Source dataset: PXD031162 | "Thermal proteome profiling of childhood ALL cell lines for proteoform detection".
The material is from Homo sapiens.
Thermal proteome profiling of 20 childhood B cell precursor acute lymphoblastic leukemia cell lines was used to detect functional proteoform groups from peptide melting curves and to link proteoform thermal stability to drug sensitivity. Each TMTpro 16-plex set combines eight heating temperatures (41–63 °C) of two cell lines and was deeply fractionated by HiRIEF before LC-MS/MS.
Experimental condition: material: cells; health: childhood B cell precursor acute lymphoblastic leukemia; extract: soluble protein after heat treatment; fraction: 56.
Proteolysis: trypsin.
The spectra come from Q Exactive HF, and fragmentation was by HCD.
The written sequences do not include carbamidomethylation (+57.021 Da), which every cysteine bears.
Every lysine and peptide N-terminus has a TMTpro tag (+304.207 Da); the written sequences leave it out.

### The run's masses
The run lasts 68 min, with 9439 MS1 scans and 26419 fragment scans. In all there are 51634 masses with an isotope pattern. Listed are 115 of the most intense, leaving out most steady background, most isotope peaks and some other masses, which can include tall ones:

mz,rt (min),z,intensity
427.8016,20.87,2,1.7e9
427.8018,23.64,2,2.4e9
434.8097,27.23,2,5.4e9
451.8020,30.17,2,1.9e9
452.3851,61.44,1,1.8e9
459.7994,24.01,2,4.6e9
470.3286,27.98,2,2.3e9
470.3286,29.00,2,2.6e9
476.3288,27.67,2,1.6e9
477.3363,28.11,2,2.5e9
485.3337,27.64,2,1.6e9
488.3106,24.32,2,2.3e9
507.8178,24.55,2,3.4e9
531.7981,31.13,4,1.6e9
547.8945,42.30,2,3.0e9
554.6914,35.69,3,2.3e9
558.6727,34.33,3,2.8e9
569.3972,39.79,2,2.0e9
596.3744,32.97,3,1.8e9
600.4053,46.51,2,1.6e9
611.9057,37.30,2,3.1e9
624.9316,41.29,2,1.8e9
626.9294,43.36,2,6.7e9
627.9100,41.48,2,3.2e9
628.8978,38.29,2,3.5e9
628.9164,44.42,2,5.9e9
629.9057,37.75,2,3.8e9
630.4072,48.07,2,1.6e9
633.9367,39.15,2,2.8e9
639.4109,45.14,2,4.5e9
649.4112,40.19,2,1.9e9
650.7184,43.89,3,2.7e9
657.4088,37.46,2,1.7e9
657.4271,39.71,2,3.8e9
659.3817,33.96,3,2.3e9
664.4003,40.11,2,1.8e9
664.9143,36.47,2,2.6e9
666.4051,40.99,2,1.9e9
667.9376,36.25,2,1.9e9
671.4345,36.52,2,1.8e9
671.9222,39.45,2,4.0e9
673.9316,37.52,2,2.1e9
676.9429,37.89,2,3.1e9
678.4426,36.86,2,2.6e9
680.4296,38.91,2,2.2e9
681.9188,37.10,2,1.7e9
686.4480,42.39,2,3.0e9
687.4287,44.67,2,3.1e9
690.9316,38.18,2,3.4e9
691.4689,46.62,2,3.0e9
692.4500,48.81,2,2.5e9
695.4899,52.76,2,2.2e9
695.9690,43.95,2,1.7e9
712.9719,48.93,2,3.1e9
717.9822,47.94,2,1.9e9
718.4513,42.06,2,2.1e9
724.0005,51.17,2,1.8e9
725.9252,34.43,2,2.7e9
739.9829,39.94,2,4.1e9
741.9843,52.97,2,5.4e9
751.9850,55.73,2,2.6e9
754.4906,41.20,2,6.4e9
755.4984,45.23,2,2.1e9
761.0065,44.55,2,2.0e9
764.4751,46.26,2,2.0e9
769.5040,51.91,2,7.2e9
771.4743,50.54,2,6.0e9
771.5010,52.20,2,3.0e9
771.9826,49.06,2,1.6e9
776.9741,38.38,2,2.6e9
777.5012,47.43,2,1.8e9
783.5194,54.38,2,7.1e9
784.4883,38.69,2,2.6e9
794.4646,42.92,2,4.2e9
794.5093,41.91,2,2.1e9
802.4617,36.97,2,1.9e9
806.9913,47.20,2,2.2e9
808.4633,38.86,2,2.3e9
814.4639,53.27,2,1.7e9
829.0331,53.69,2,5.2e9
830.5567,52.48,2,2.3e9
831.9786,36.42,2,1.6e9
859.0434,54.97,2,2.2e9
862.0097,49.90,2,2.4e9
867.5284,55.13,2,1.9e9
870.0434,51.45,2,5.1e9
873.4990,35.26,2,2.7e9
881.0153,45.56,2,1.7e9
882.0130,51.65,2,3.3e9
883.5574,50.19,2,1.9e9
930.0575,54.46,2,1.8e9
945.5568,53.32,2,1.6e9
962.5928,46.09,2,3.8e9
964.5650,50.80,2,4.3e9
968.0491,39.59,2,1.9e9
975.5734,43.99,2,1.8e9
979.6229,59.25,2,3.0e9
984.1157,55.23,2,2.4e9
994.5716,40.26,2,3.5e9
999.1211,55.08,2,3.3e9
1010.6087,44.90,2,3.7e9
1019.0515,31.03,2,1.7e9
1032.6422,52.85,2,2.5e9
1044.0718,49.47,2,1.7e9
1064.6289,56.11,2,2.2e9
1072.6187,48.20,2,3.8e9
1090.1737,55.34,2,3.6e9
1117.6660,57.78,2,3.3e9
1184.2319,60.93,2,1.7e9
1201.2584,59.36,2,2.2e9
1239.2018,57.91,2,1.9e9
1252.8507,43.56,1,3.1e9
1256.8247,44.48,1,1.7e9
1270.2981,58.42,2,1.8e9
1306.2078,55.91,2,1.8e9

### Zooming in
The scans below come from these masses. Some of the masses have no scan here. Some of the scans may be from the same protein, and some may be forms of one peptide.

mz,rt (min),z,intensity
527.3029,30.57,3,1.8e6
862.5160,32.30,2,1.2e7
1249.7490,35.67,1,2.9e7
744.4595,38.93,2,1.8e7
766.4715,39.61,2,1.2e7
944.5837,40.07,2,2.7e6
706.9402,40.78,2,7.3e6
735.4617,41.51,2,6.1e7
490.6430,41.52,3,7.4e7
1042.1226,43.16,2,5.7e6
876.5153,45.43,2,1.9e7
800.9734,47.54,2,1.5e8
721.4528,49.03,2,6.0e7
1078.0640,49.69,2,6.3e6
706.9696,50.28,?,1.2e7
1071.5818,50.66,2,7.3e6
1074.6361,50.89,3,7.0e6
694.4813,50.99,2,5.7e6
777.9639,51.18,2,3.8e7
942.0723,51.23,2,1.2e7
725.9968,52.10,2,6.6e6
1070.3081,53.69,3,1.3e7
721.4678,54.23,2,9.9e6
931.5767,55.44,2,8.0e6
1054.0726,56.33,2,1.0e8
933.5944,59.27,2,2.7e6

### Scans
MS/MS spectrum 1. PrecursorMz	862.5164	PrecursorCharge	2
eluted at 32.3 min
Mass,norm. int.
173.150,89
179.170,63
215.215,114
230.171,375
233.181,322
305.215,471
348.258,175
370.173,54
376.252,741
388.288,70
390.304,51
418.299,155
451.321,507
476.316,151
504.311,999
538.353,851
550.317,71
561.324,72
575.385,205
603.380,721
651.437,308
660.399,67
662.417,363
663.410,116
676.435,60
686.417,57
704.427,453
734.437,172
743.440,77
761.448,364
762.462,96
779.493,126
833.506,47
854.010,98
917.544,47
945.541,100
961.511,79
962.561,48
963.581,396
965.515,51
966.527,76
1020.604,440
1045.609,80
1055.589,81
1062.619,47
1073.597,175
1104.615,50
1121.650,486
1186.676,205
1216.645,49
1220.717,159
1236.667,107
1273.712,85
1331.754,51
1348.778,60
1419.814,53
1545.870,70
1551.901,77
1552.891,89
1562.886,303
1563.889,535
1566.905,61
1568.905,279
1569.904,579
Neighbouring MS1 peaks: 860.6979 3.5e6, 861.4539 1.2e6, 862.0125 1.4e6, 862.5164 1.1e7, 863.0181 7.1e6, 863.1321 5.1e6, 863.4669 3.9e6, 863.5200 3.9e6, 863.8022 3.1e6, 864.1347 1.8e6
Shortlist: {"AQVTGPSQISK": "confident"}
Matched peaks:
451.321 → y1
538.353 → y2
651.437 → y3
779.493 → y4
963.581 → y6
1020.604 → y7
1121.650 → y8
561.324 → y8^2
1220.717 → y9
1348.778 → y10
376.252 → b1
504.311 → b2
603.380 → b3
704.427 → b4
761.448 → b5
945.541 → b7
1073.597 → b8
1186.676 → b9
1273.712 → b10
1104.615 → y8-NH3
1331.754 → y10-NH3
686.417 → b4-H2O
743.440 → b5-H2O
1055.589 → b8-H2O
348.258 → a1
476.316 → a2
575.385 → a3
676.435 → a4
917.544 → a7
370.173 → internal GPSQ
305.215 → tag ion

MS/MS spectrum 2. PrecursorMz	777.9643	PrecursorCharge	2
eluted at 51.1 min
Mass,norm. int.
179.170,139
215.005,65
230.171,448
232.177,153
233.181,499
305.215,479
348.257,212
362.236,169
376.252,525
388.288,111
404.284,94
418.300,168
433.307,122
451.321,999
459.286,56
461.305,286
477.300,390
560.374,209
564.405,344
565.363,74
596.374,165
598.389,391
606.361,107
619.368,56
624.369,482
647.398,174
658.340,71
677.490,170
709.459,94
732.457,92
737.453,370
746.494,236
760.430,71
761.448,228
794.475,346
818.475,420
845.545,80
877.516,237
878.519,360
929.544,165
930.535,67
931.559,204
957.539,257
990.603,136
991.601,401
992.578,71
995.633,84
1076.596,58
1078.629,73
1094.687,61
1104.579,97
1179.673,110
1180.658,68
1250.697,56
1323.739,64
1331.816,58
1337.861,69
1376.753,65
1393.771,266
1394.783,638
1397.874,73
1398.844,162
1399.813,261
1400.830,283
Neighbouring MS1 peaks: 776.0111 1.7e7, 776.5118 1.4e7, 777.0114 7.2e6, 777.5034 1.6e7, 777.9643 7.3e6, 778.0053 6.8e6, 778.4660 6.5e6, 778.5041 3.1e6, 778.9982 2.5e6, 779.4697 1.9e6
Shortlist: {"ATFLGYFK": "confident"}
Matched peaks:
451.321 → y1
598.389 → y2
761.448 → y3
818.475 → y4
931.559 → y5
1078.629 → y6
1179.673 → y7
376.252 → b1
477.300 → b2
624.369 → b3
737.453 → b4
794.475 → b5
957.539 → b6
433.307 → y1-H2O
459.286 → b2-H2O
606.361 → b3-H2O
348.257 → a1
596.374 → a3
709.459 → a4
929.544 → a6
305.215 → tag ion

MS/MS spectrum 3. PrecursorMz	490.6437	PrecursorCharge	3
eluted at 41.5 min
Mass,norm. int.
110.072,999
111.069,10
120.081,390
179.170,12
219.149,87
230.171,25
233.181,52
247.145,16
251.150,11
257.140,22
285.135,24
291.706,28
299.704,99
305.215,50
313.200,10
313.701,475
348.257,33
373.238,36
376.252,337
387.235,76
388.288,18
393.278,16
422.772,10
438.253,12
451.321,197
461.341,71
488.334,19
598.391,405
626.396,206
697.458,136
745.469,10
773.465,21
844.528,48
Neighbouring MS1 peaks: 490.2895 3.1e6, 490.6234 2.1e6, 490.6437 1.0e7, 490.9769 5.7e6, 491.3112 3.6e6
Shortlist: {"ALHFVFK": "confident"}
Matched peaks:
451.321 → y1
598.391 → y2
697.458 → y3
844.528 → y4
422.772 → y4^2
376.252 → b1
626.396 → b3
313.701 → b3^2
773.465 → b4
387.235 → b4^2
348.257 → a1
461.341 → a2
745.469 → a4
219.149 → internal FV-CO
247.145 → internal FV
251.150 → internal LH
257.140 → internal HF-CO
285.135 → internal HF
110.072 → Imm-H
120.081 → Imm-F
305.215 → tag ion

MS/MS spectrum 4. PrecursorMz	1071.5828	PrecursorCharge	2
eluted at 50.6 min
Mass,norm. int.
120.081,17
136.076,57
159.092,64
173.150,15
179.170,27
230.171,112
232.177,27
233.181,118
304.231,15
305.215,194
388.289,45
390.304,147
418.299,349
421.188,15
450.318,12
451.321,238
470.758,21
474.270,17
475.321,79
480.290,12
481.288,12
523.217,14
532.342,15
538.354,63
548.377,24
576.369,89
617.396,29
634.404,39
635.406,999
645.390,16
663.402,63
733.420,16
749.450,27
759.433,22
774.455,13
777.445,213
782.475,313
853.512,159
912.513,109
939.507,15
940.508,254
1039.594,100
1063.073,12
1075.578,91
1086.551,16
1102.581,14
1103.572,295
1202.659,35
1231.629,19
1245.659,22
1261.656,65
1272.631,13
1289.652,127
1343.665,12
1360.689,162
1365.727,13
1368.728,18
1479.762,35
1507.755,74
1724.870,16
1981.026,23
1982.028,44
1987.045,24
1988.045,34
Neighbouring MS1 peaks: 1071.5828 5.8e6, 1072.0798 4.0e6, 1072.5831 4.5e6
Shortlist: {"IGTSNYYWAFPSK": "confident"}
Matched peaks:
451.321 → y1
538.354 → y2
635.406 → y3
782.475 → y4
853.512 → y5
1039.594 → y6
1202.659 → y7
1365.727 → y8
1479.762 → y9
1724.870 → y12
418.299 → b1
475.321 → b2
576.369 → b3
663.402 → b4
777.445 → b5
940.508 → b6
1103.572 → b7
1289.652 → b8
1360.689 → b9
1507.755 → b10
617.396 → y3-H2O
645.390 → b4-H2O
759.433 → b5-H2O
1086.551 → b7-NH3
1272.631 → b8-NH3
1343.665 → b9-NH3
390.304 → a1
548.377 → a3
749.450 → a5
912.513 → a6
1075.578 → a7
1261.656 → a8
1063.073 → parent-NH3^2
421.188 → internal YWA
120.081 → Imm-F
136.076 → Imm-Y
159.092 → Imm-W
305.215 → tag ion

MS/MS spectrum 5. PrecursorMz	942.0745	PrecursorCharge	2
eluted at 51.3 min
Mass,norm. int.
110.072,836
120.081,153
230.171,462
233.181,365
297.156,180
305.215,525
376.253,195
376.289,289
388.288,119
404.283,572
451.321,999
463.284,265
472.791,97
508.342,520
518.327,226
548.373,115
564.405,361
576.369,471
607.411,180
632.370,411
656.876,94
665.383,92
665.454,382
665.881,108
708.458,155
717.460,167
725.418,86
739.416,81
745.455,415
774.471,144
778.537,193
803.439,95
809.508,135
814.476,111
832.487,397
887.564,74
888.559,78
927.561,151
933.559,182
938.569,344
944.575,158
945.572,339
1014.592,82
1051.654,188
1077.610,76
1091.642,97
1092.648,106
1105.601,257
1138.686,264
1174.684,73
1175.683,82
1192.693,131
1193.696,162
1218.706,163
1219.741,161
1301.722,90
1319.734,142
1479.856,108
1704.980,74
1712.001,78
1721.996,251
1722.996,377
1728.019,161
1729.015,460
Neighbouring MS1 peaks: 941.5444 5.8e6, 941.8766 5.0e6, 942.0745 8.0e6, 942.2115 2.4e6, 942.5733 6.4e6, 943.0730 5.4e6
Shortlist: {"VNNLSLCLTLK": "probable"}
Matched peaks:
451.321 → y1
564.405 → y2
665.454 → y3
778.537 → y4
938.569 → y5
1051.654 → y6
1138.686 → y7
1479.856 → y10
404.283 → b1
518.327 → b2
632.370 → b3
745.455 → b4
832.487 → b5
945.572 → b6
1105.601 → b7
1319.734 → b9
814.476 → b5-H2O
927.561 → b6-H2O
1301.722 → b9-H2O
376.289 → a1
717.460 → a4
1077.610 → a7
933.559 → parent-NH3^2
305.215 → tag ion

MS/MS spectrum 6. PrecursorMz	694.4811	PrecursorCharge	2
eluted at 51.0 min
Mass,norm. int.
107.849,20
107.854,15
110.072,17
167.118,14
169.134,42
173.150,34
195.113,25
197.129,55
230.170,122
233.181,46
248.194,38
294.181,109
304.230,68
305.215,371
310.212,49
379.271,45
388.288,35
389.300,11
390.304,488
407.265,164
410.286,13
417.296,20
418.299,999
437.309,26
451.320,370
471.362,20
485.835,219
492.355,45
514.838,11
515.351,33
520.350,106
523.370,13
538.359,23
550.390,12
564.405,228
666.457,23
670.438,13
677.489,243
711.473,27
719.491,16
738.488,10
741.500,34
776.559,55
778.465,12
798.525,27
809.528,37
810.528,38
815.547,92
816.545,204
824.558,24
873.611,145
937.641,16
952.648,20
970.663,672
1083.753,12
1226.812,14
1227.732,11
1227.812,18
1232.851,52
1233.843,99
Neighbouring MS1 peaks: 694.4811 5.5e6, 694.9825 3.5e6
Shortlist: {"LPPVLLK": "probable"}
Matched peaks:
451.320 → y1
564.405 → y2
677.489 → y3
776.559 → y4
873.611 → y5
437.309 → y5^2
970.663 → y6
485.835 → y6^2
418.299 → b1
515.351 → b2
711.473 → b4
824.558 → b5
937.641 → b6
390.304 → a1
167.118 → internal PP-CO
169.134 → internal PV-CO
195.113 → internal PP
197.129 → internal PV
294.181 → internal PPV
310.212 → internal PVL
407.265 → internal PPVL
520.350 → internal PPVLL
305.215 → tag ion

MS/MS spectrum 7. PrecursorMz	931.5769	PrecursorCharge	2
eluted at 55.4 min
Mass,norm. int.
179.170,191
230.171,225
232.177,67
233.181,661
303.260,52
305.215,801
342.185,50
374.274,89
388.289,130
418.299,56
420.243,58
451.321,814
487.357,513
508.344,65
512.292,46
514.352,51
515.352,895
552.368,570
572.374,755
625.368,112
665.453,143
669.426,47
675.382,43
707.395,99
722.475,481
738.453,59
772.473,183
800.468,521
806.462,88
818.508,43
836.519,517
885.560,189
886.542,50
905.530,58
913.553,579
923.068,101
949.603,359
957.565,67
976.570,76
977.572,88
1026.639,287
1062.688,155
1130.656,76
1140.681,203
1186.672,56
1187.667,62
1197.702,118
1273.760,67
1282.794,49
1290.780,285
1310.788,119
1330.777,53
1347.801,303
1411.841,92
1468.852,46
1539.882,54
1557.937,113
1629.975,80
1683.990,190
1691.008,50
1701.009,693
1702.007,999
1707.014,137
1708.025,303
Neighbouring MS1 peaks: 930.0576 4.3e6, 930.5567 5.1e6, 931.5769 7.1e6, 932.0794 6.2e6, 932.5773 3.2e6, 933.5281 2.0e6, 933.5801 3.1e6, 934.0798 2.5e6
Shortlist: {"PLGPMLLNGLTK": "confident"}
Matched peaks:
451.321 → y1
552.368 → y2
665.453 → y3
722.475 → y4
836.519 → y5
949.603 → y6
1062.688 → y7
1290.780 → y9
1347.801 → y10
515.352 → b2
572.374 → b3
669.426 → b4
800.468 → b5
913.553 → b6
1026.639 → b7
1140.681 → b8
1197.702 → b9
1310.788 → b10
1411.841 → b11
818.508 → y5-H2O
1273.760 → y9-NH3
1330.777 → y10-NH3
374.274 → a1
487.357 → a2
772.473 → a5
885.560 → a6
1282.794 → a10
923.068 → parent-NH3^2
342.185 → internal PML
305.215 → tag ion

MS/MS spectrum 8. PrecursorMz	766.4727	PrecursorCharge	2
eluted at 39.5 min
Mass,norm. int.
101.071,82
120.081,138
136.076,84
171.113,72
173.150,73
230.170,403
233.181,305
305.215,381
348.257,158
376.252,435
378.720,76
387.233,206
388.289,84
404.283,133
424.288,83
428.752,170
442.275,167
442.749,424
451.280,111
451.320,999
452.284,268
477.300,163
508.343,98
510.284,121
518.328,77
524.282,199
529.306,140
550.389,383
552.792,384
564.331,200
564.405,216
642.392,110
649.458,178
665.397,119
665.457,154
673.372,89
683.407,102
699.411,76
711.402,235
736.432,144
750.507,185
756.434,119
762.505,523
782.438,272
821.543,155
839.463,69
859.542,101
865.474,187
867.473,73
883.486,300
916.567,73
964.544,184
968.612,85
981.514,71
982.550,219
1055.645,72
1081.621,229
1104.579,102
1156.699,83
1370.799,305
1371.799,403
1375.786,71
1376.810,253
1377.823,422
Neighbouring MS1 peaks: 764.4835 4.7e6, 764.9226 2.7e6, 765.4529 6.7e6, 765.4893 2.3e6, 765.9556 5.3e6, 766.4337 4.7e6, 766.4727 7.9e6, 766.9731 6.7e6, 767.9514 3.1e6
Shortlist: {"ATSFATVVK": "confident"}
Matched peaks:
451.320 → y1
550.389 → y2
649.458 → y3
750.507 → y4
821.543 → y5
968.612 → y6
1055.645 → y7
1156.699 → y8
376.252 → b1
477.300 → b2
564.331 → b3
711.402 → b4
782.438 → b5
883.486 → b6
982.550 → b7
1081.621 → b8
865.474 → b6-H2O
964.544 → b7-H2O
348.257 → a1
683.407 → a4
120.081 → Imm-F
305.215 → tag ion

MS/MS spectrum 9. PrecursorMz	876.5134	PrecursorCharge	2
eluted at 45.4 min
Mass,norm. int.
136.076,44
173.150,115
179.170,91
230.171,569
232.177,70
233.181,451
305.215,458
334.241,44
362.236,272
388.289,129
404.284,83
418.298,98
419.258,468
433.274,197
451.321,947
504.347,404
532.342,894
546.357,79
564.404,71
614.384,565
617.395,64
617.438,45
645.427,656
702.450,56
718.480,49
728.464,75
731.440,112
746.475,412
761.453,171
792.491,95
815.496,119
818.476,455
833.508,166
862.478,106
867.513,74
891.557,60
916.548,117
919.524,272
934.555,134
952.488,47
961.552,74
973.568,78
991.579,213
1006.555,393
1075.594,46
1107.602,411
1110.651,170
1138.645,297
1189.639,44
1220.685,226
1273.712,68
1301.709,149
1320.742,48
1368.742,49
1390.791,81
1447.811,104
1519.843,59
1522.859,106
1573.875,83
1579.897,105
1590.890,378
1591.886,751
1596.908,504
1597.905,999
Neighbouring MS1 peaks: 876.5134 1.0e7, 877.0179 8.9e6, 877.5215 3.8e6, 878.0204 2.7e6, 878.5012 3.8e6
Shortlist: {"GGILTSTGFYK": "confident"}
Matched peaks:
451.321 → y1
614.384 → y2
761.453 → y3
818.476 → y4
919.524 → y5
1006.555 → y6
1107.602 → y7
1220.685 → y8
1390.791 → y10
362.236 → b1
419.258 → b2
532.342 → b3
645.427 → b4
746.475 → b5
833.508 → b6
934.555 → b7
991.579 → b8
1138.645 → b9
1301.709 → b10
728.464 → b5-H2O
815.496 → b6-H2O
916.548 → b7-H2O
973.568 → b8-H2O
334.241 → a1
504.347 → a3
718.480 → a5
1110.651 → a9
1273.712 → a10
867.513 → parent-H2O^2
136.076 → Imm-Y
305.215 → tag ion

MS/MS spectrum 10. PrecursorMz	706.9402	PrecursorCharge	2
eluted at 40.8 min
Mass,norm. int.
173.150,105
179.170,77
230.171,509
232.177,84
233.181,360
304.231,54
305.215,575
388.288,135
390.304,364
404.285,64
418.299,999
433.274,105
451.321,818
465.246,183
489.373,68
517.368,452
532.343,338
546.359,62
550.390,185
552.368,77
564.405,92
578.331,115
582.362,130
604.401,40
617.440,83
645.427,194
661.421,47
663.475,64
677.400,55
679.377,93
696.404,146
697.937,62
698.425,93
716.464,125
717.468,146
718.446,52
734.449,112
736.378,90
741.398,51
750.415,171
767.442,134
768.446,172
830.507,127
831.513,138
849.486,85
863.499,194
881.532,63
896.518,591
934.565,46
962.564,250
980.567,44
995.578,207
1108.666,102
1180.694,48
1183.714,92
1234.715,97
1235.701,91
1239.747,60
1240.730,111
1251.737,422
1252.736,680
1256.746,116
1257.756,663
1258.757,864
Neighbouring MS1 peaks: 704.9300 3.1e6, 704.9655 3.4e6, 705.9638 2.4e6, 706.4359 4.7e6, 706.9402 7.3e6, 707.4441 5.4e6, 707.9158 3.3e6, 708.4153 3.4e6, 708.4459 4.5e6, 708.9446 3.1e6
Shortlist: {"LNIANMK picked at isotope +1": "probable"}
Matched peaks:
451.321 → y1
582.362 → y2
696.404 → y3
767.442 → y4
418.299 → b1
532.343 → b2
645.427 → b3
716.464 → b4
830.507 → b5
679.377 → y3-NH3
750.415 → y4-NH3
863.499 → y5-NH3
390.304 → a1
305.215 → tag ion
717.468 → b4 isotope
768.446 → y4 isotope
831.513 → b5 isotope

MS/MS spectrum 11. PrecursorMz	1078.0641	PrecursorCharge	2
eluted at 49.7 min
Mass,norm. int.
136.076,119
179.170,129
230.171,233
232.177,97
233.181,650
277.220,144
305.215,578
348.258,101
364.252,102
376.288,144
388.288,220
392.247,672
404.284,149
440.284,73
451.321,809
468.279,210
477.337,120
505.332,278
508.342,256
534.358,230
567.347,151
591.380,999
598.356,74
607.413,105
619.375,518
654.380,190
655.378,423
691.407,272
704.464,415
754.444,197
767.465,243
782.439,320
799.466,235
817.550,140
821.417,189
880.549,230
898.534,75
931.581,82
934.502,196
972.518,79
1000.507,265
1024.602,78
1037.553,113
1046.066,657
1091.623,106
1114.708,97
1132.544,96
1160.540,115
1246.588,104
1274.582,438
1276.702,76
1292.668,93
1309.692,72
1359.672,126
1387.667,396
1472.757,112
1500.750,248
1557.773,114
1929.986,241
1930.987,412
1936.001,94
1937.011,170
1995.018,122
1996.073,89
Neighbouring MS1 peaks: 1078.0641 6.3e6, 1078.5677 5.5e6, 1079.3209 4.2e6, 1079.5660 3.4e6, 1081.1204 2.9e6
Shortlist: {"SLNYW(diox)CNLLGM(ox)K": "probable"}
Matched peaks:
451.321 → y1
598.356 → y2
655.378 → y3
392.247 → b1
505.332 → b2
619.375 → b3
782.439 → b4
1000.507 → b5
1160.540 → b6
1274.582 → b7
1387.667 → b8
1500.750 → b9
1557.773 → b10
534.358 → y2-CH4SO
704.464 → y4-CH4SO
817.550 → y5-CH4SO
1091.623 → y7-CH4SO
1309.692 → y8-CH4SO
364.252 → a1
477.337 → a2
591.380 → a3
754.444 → a4
972.518 → a5
1132.544 → a6
1246.588 → a7
1359.672 → a8
1472.757 → a9
1046.066 → parent-CH4SO^2
136.076 → Imm-Y
305.215 → tag ion

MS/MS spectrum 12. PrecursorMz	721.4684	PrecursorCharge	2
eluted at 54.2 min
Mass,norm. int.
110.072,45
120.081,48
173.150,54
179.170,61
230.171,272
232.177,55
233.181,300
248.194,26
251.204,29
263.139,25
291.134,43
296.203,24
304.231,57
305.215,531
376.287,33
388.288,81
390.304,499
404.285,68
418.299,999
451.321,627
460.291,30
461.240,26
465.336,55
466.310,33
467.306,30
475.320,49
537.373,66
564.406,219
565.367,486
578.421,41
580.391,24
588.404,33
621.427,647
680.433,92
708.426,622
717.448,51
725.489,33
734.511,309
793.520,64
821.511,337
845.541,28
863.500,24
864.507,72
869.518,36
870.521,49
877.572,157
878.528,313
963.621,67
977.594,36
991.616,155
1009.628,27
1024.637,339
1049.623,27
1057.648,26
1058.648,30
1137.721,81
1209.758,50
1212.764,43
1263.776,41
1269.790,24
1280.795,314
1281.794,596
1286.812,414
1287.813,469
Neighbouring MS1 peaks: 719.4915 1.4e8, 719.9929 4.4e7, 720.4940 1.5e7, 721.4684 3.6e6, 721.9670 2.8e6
Shortlist: {"IFE(me)LGLK": "probable"}
Matched peaks:
451.321 → y1
564.406 → y2
621.427 → y3
734.511 → y4
877.572 → y5
1024.637 → y6
418.299 → b1
565.367 → b2
708.426 → b3
821.511 → b4
878.528 → b5
991.616 → b6
390.304 → a1
537.373 → a2
680.433 → a3
793.520 → a4
963.621 → a6
263.139 → internal FE(me)-CO
291.134 → internal FE(me)
461.240 → internal FE(me)LG
120.081 → Imm-F
305.215 → tag ion

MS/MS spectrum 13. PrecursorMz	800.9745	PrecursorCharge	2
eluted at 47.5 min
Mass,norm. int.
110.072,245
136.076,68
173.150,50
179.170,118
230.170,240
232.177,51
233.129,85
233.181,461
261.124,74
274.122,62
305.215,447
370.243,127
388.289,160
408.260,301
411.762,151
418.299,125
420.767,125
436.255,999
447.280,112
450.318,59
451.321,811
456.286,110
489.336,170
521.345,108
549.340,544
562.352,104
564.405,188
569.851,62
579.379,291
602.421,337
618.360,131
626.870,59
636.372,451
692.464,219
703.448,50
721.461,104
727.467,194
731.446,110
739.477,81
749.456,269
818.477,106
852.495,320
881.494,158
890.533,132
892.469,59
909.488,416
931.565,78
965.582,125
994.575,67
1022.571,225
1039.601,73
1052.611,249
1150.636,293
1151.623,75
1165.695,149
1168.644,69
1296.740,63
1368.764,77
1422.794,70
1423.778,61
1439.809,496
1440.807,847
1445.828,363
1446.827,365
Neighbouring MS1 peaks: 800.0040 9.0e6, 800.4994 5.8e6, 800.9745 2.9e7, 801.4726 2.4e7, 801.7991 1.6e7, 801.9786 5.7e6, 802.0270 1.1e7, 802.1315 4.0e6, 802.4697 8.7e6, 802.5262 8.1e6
Shortlist: {"MISLCLQK": "confident"}
Matched peaks:
451.321 → y1
579.379 → y2
692.464 → y3
852.495 → y4
965.582 → y5
1052.611 → y6
1165.695 → y7
436.255 → b1
549.340 → b2
636.372 → b3
749.456 → b4
909.488 → b5
1022.571 → b6
1150.636 → b7
562.352 → y2-NH3
618.360 → b3-H2O
731.446 → b4-H2O
408.260 → a1
521.345 → a2
721.461 → a4
881.494 → a5
994.575 → a6
274.122 → internal LC
305.215 → tag ion

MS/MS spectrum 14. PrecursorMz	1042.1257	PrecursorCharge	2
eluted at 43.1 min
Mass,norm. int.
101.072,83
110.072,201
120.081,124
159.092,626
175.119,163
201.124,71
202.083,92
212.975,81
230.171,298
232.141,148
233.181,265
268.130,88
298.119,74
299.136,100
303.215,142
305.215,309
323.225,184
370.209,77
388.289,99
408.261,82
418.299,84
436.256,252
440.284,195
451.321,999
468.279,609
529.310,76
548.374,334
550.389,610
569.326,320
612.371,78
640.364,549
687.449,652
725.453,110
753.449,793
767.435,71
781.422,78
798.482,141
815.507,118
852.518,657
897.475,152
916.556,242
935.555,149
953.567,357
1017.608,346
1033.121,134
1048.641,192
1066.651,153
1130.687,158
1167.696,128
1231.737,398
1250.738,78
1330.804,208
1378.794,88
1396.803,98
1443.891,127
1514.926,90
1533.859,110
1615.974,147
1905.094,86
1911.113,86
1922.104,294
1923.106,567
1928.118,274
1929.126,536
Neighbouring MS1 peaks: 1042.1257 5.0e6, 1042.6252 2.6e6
Shortlist: {"YTALVTLTTQHVK": "confident"}
Matched peaks:
451.321 → y1
550.389 → y2
687.449 → y3
815.507 → y4
916.556 → y5
1017.608 → y6
1130.687 → y7
1231.737 → y8
1330.804 → y9
1443.891 → y10
1514.926 → y11
1615.974 → y12
468.279 → b1
569.326 → b2
640.364 → b3
753.449 → b4
852.518 → b5
953.567 → b6
1066.651 → b7
1167.696 → b8
1396.803 → b10
1533.859 → b11
767.435 → b11^2
798.482 → y4-NH3
935.555 → b6-H2O
1048.641 → b7-H2O
1250.738 → b9-H2O
1378.794 → b10-H2O
440.284 → a1
612.371 → a3
725.453 → a4
1033.121 → parent-H2O^2
201.124 → internal VT
101.072 → Imm-Q
110.072 → Imm-H
305.215 → tag ion

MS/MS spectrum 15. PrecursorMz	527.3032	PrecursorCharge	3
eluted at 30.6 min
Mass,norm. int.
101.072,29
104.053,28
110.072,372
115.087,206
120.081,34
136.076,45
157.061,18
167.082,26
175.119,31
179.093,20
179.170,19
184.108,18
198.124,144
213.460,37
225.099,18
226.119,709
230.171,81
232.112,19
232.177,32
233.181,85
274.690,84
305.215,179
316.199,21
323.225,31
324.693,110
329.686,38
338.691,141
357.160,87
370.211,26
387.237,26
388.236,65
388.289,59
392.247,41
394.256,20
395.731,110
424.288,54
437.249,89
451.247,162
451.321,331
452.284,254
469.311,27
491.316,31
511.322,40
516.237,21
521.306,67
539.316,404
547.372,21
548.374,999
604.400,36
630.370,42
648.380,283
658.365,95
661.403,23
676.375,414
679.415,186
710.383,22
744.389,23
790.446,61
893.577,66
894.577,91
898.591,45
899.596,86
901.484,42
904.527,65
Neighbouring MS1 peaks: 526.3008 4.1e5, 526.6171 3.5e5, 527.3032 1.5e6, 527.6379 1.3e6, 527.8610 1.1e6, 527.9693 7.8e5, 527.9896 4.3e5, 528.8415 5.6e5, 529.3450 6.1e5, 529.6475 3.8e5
Shortlist: {"FSHPQMPK": "confident"}
Matched peaks:
451.321 → y1
548.374 → y2
274.690 → y2^2
679.415 → y3
904.527 → y5
452.284 → b1
539.316 → b2
676.375 → b3
338.691 → b3^2
901.484 → b5
451.247 → b5^2
661.403 → y3-H2O
790.446 → y4-NH3
395.731 → y4-NH3^2
658.365 → b3-H2O
329.686 → b3-H2O^2
424.288 → a1
511.322 → a2
648.380 → a3
198.124 → internal PQ-CO
225.099 → internal SH
226.119 → internal PQ
357.160 → internal PQM
101.072 → Imm-Q
104.053 → Imm-M
110.072 → Imm-H
120.081 → Imm-F
305.215 → tag ion

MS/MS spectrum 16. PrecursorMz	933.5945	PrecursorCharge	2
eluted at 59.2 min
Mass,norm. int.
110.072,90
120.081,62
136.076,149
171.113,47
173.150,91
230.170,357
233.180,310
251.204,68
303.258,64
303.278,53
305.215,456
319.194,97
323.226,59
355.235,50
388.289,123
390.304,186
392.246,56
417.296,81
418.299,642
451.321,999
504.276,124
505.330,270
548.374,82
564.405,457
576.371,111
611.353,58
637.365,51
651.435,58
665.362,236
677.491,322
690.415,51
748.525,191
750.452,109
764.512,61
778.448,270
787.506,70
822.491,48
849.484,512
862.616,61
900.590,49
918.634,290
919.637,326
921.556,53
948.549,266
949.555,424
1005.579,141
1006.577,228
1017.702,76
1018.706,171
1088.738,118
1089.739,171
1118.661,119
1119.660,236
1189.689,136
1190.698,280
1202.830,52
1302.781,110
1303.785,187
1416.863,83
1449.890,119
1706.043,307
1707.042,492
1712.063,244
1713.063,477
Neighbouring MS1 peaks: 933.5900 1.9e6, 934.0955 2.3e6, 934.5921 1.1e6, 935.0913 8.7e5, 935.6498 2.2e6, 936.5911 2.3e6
Shortlist: {"LSCLAVGLALLK": "confident"}
Matched peaks:
451.321 → y1
564.405 → y2
677.491 → y3
748.525 → y4
918.634 → y6
1017.702 → y7
1088.738 → y8
418.299 → b1
505.330 → b2
665.362 → b3
778.448 → b4
849.484 → b5
948.549 → b6
1005.579 → b7
1118.661 → b8
1189.689 → b9
1302.781 → b10
390.304 → a1
637.365 → a3
750.452 → a4
171.113 → internal AV
355.235 → internal GLAL
305.215 → tag ion
919.637 → y6 isotope

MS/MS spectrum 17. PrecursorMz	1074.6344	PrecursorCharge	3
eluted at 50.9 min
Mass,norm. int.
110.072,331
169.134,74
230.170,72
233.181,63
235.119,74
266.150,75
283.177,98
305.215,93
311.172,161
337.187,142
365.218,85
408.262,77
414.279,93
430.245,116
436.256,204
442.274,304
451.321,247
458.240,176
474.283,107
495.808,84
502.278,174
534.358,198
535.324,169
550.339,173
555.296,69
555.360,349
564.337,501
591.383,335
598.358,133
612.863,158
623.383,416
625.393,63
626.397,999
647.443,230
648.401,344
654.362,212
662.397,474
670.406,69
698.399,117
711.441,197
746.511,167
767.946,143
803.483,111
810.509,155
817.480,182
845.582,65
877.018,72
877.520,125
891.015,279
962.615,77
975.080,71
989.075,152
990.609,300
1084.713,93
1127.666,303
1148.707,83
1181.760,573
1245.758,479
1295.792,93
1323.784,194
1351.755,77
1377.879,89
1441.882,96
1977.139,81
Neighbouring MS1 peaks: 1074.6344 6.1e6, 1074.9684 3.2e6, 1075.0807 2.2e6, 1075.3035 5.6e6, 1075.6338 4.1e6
Shortlist: {"HLAPPGLHPVPGGVFPVPPAAVVLM(ox)K": "confident"}
Matched peaks:
451.321 → y1
598.358 → y2
711.441 → y3
810.509 → y4
1148.707 → y8
1245.758 → y9
623.383 → y9^2
1441.882 → y11
442.274 → b1
555.360 → b2
626.397 → b3
877.520 → b6
990.609 → b7
495.808 → b7^2
1127.666 → b8
564.337 → b8^2
612.863 → b9^2
1323.784 → b10
662.397 → b10^2
767.946 → b13^2
817.480 → b14^2
891.015 → b15^2
1977.139 → b17
989.075 → b17^2
534.358 → y2-CH4SO
647.443 → y3-CH4SO
746.511 → y4-CH4SO
845.582 → y5-CH4SO
1084.713 → y8-CH4SO
1181.760 → y9-CH4SO
591.383 → y9-CH4SO^2
1377.879 → y11-CH4SO
414.279 → a1
962.615 → a7
1295.792 → a10
235.119 → internal HP
266.150 → internal APP
311.172 → internal VPGG
337.187 → internal PPAA
365.218 → internal PPGL
436.256 → internal PPAAV
458.240 → internal PGGVF
502.278 → internal PPGLH
535.324 → internal PPAAVV
555.296 → internal PGGVFP
110.072 → Imm-H
305.215 → tag ion

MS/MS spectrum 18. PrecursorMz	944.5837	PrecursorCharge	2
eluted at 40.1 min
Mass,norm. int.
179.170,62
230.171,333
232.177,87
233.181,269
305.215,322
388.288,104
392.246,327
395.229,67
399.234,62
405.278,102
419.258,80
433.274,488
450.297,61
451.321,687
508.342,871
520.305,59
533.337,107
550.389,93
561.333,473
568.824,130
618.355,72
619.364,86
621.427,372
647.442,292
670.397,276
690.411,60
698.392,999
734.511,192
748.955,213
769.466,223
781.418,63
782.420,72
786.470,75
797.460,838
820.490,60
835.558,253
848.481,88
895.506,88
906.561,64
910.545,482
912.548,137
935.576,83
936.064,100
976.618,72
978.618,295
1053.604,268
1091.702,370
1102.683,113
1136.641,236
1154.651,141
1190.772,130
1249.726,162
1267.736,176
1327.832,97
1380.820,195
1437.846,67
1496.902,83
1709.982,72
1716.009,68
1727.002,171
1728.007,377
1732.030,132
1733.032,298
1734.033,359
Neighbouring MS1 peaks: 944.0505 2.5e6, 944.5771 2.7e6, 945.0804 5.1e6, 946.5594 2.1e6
Shortlist: {"QQHVIE(me)TLIGK": "probable"}
Matched peaks:
451.321 → y1
508.342 → y2
621.427 → y3
734.511 → y4
835.558 → y5
978.618 → y6
1091.702 → y7
1190.772 → y8
1327.832 → y9
433.274 → b1
561.333 → b2
698.392 → b3
797.460 → b4
910.545 → b5
1053.604 → b6
1154.651 → b7
1267.736 → b8
1380.820 → b9
1437.846 → b10
1136.641 → b7-H2O
568.824 → b7-H2O^2
1249.726 → b8-H2O
405.278 → a1
533.337 → a2
670.397 → a3
769.466 → a4
935.576 → parent-H2O^2
936.064 → parent-NH3^2
305.215 → tag ion

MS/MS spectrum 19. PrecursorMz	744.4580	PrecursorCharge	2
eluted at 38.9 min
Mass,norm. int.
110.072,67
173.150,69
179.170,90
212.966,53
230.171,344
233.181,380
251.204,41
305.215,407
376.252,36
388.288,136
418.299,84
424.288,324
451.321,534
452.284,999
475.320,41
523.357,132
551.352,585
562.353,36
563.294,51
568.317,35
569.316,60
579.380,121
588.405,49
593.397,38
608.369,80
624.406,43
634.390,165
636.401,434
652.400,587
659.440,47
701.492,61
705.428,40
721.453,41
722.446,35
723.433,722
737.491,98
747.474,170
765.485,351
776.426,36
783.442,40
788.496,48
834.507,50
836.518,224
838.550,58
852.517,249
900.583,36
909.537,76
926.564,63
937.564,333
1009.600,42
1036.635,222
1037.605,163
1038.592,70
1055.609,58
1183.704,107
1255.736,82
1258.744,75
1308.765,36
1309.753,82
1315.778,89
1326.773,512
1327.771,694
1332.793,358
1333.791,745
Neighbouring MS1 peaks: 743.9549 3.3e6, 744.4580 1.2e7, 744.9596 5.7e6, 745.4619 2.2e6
Shortlist: {"FVTISGQK": "confident"}
Matched peaks:
451.321 → y1
579.380 → y2
636.401 → y3
723.433 → y4
836.518 → y5
937.564 → y6
1036.635 → y7
452.284 → b1
551.352 → b2
652.400 → b3
765.485 → b4
852.517 → b5
909.537 → b6
1037.605 → b7
562.353 → y2-NH3
705.428 → y4-H2O
634.390 → b3-H2O
747.474 → b4-H2O
834.507 → b5-H2O
424.288 → a1
523.357 → a2
624.406 → a3
737.491 → a4
1009.600 → a7
305.215 → tag ion

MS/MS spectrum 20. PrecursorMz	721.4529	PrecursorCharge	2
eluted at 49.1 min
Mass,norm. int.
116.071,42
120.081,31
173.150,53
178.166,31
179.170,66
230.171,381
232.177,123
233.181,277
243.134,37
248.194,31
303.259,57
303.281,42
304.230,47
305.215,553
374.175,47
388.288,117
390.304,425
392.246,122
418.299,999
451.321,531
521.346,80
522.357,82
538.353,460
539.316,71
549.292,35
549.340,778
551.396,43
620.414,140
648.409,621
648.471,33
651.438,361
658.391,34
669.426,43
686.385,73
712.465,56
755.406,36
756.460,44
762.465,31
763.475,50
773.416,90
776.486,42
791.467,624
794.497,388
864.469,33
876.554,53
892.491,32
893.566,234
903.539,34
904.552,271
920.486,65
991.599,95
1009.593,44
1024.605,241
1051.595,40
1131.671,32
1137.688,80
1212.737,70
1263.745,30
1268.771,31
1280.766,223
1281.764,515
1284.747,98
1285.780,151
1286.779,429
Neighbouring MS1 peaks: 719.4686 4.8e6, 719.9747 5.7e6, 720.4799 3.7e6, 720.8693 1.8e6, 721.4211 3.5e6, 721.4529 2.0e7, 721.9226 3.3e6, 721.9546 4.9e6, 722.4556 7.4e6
Shortlist: {"LMVE(me)LSK": "probable"}
Matched peaks:
451.321 → y1
538.353 → y2
651.438 → y3
794.497 → y4
893.566 → y5
1024.605 → y6
418.299 → b1
549.340 → b2
648.409 → b3
791.467 → b4
904.552 → b5
776.486 → y4-H2O
390.304 → a1
521.346 → a2
620.414 → a3
763.475 → a4
876.554 → a5
243.134 → internal VE(me)
374.175 → internal MVE(me)
305.215 → tag ion

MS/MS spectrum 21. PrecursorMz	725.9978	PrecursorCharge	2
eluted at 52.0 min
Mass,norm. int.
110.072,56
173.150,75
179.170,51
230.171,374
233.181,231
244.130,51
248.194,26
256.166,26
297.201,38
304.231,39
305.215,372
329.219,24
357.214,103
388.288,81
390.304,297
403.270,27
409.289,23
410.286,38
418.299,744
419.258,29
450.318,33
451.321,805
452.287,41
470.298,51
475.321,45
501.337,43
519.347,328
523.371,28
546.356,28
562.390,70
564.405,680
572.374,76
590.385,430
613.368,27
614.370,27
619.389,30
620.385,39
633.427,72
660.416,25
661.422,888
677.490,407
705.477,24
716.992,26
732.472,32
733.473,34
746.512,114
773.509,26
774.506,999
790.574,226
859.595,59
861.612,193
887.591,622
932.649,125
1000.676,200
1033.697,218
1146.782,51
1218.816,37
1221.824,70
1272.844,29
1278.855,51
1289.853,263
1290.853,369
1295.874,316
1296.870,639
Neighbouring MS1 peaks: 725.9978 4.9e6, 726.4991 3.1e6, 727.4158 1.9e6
Shortlist: {"LTAALILK": "confident"}
Matched peaks:
451.321 → y1
564.405 → y2
677.490 → y3
790.574 → y4
861.612 → y5
932.649 → y6
1033.697 → y7
418.299 → b1
519.347 → b2
590.385 → b3
661.422 → b4
774.506 → b5
887.591 → b6
1000.676 → b7
501.337 → b2-H2O
572.374 → b3-H2O
390.304 → a1
562.390 → a3
633.427 → a4
746.512 → a5
859.595 → a6
716.992 → parent-H2O^2
244.130 → internal TAA
256.166 → internal AAL
357.214 → internal TAAL
305.215 → tag ion

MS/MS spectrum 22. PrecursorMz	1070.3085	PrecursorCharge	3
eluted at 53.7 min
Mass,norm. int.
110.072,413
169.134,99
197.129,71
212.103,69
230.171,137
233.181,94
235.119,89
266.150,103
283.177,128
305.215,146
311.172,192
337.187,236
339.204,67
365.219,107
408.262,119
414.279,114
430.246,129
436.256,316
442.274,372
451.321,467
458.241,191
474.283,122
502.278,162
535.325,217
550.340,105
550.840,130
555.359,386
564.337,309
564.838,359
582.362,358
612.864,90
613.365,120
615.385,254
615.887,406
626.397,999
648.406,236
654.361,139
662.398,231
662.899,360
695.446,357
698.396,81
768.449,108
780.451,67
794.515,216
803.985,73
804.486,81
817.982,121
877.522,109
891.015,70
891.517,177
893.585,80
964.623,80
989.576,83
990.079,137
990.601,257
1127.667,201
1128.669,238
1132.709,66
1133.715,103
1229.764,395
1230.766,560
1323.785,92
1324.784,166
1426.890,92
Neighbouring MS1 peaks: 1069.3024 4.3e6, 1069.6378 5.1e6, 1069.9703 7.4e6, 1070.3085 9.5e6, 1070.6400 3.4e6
Shortlist: {"HLAPPGLHPVPGGVFPVPPAAVVLMK picked at isotope +3": "confident"}
Matched peaks:
451.321 → y1
582.362 → y2
695.446 → y3
794.515 → y4
893.585 → y5
964.623 → y6
1132.709 → y8
1229.764 → y9
615.385 → y9^2
442.274 → b1
555.359 → b2
626.397 → b3
877.522 → b6
990.601 → b7
1127.667 → b8
564.337 → b8^2
612.864 → b9^2
1323.785 → b10
662.398 → b10^2
891.015 → b15^2
414.279 → a1
169.134 → internal PV-CO
197.129 → internal PV
212.103 → internal PGG
235.119 → internal HP
266.150 → internal APP
311.172 → internal VPGG
337.187 → internal PPAA
339.204 → internal PAAV
365.219 → internal PPGL
436.256 → internal PPAAV
458.241 → internal PGGVF
502.278 → internal PPGLH
535.325 → internal PPAAVV
110.072 → Imm-H
305.215 → tag ion
564.838 → b8^2 isotope
613.365 → b9^2 isotope
615.887 → y9^2 isotope
662.899 → b10^2 isotope
891.517 → b15^2 isotope
1128.669 → b8 isotope
1133.715 → y8 isotope
1230.766 → y9 isotope
1324.784 → b10 isotope

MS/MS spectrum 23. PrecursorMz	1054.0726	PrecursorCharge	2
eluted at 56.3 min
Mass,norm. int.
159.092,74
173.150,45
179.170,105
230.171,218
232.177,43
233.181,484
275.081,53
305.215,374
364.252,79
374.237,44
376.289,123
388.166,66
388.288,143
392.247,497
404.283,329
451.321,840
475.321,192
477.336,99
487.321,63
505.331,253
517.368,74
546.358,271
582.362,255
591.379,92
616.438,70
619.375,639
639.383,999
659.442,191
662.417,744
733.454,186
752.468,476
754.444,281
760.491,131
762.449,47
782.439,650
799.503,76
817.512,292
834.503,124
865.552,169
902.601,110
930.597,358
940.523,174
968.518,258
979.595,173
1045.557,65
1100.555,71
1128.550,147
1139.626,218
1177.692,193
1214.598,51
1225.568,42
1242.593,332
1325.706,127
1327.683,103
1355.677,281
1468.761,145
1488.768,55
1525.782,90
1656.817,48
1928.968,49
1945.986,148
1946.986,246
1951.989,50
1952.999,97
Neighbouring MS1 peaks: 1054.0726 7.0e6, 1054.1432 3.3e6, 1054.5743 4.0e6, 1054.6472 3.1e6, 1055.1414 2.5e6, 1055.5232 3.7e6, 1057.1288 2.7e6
Against scan 11, the neutral mass is about 47.98 Da lighter. The peaks in common include that scan's b1, b2, b3, b4 and y1.
Shortlist: {"SLNYWCNLLGMK": "confident"}
Matched peaks:
451.321 → y1
582.362 → y2
639.383 → y3
752.468 → y4
865.552 → y5
979.595 → y6
1139.626 → y7
1325.706 → y8
1488.768 → y9
392.247 → b1
505.331 → b2
619.375 → b3
782.439 → b4
968.518 → b5
1128.550 → b6
1242.593 → b7
1355.677 → b8
1468.761 → b9
1525.782 → b10
1656.817 → b11
487.321 → b2-H2O
1225.568 → b7-NH3
364.252 → a1
477.336 → a2
591.379 → a3
754.444 → a4
940.523 → a5
1100.555 → a6
1214.598 → a7
1327.683 → a8
1045.557 → parent-NH3^2
275.081 → internal CN
388.166 → internal CNL
159.092 → Imm-W
305.215 → tag ion

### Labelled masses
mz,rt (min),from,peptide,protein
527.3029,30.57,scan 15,FSHPQMPK,CCT5
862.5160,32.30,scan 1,AQVTGPSQISK,MACF1
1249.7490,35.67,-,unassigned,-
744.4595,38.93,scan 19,FVTISGQK,MACF1
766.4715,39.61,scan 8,ATSFATVVK,MACF1
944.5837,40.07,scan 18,QQHVIE(me)TLIGK,CCT5
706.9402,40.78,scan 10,LNIANMK picked at isotope +1,NECAP2
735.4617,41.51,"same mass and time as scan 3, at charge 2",ALHFVFK,GLOD4
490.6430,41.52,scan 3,ALHFVFK,GLOD4
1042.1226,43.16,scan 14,YTALVTLTTQHVK,MACF1
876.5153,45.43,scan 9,GGILTSTGFYK,ARID2
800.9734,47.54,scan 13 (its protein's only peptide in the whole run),MISLCLQK,OXSR1 (rests on one peptide)
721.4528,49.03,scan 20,LMVE(me)LSK,CCT5
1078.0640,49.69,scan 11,SLNYW(diox)CNLLGM(ox)K,GLOD4
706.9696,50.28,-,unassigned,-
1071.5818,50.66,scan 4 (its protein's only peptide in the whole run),IGTSNYYWAFPSK,MND1 (rests on one peptide)
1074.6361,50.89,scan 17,HLAPPGLHPVPGGVFPVPPAAVVLM(ox)K,CSTF3
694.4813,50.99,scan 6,LPPVLLK,ECPAS (or a close relative)
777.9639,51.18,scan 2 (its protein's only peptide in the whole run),ATFLGYFK,GSN (rests on one peptide)
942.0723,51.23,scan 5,VNNLSLCLTLK,MACF1
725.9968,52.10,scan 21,LTAALILK,ARID2
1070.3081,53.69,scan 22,HLAPPGLHPVPGGVFPVPPAAVVLMK picked at isotope +3,CSTF3
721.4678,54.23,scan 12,IFE(me)LGLK,CSTF3
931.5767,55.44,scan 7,PLGPMLLNGLTK,ECPAS
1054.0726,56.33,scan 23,SLNYWCNLLGMK,GLOD4
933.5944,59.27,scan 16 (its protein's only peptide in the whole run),LSCLAVGLALLK,NOP14 (rests on one peptide)

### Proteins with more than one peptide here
- Scans 1, 5, 8, 14 and 19: 5 peptides of Microtubule-actin cross-linking factor 1, isoforms 1/2/3/4/5 (MACF1, Q9UPN3). These scans cover residues 1392-1404, 3079-3089, 3126-3136, 3670-3678 and 3941-3948 of its 7388 residues.
- Scans 3, 11 and 23: 2 peptides of Glyoxalase domain-containing protein 4 (GLOD4, Q9HC38). These scans cover residues 6-12 and 166-177 of its 313 residues.
- Scans 6 and 7: 2 peptides of Proteasome adapter and scaffold protein ECM29 (ECPAS, Q5VYK3). These scans cover residues 40-46 and 393-404 of its 1845 residues. 1 of the peptides could also come from a close relative.
- Scans 9 and 21: 2 peptides of AT-rich interactive domain-containing protein 2 (ARID2, Q68CP9). These scans cover residues 559-569 and 1770-1777 of its 1835 residues.
- Scans 12, 17 and 22: 2 peptides of Cleavage stimulation factor subunit 3 (CSTF3, Q12996). These scans cover residues 432-438 and 596-621 of its 717 residues.
- Scans 15, 18 and 20: 3 peptides of T-complex protein 1 subunit epsilon (CCT5, P48643). These scans cover residues 90-96, 234-241 and 503-513 of its 541 residues.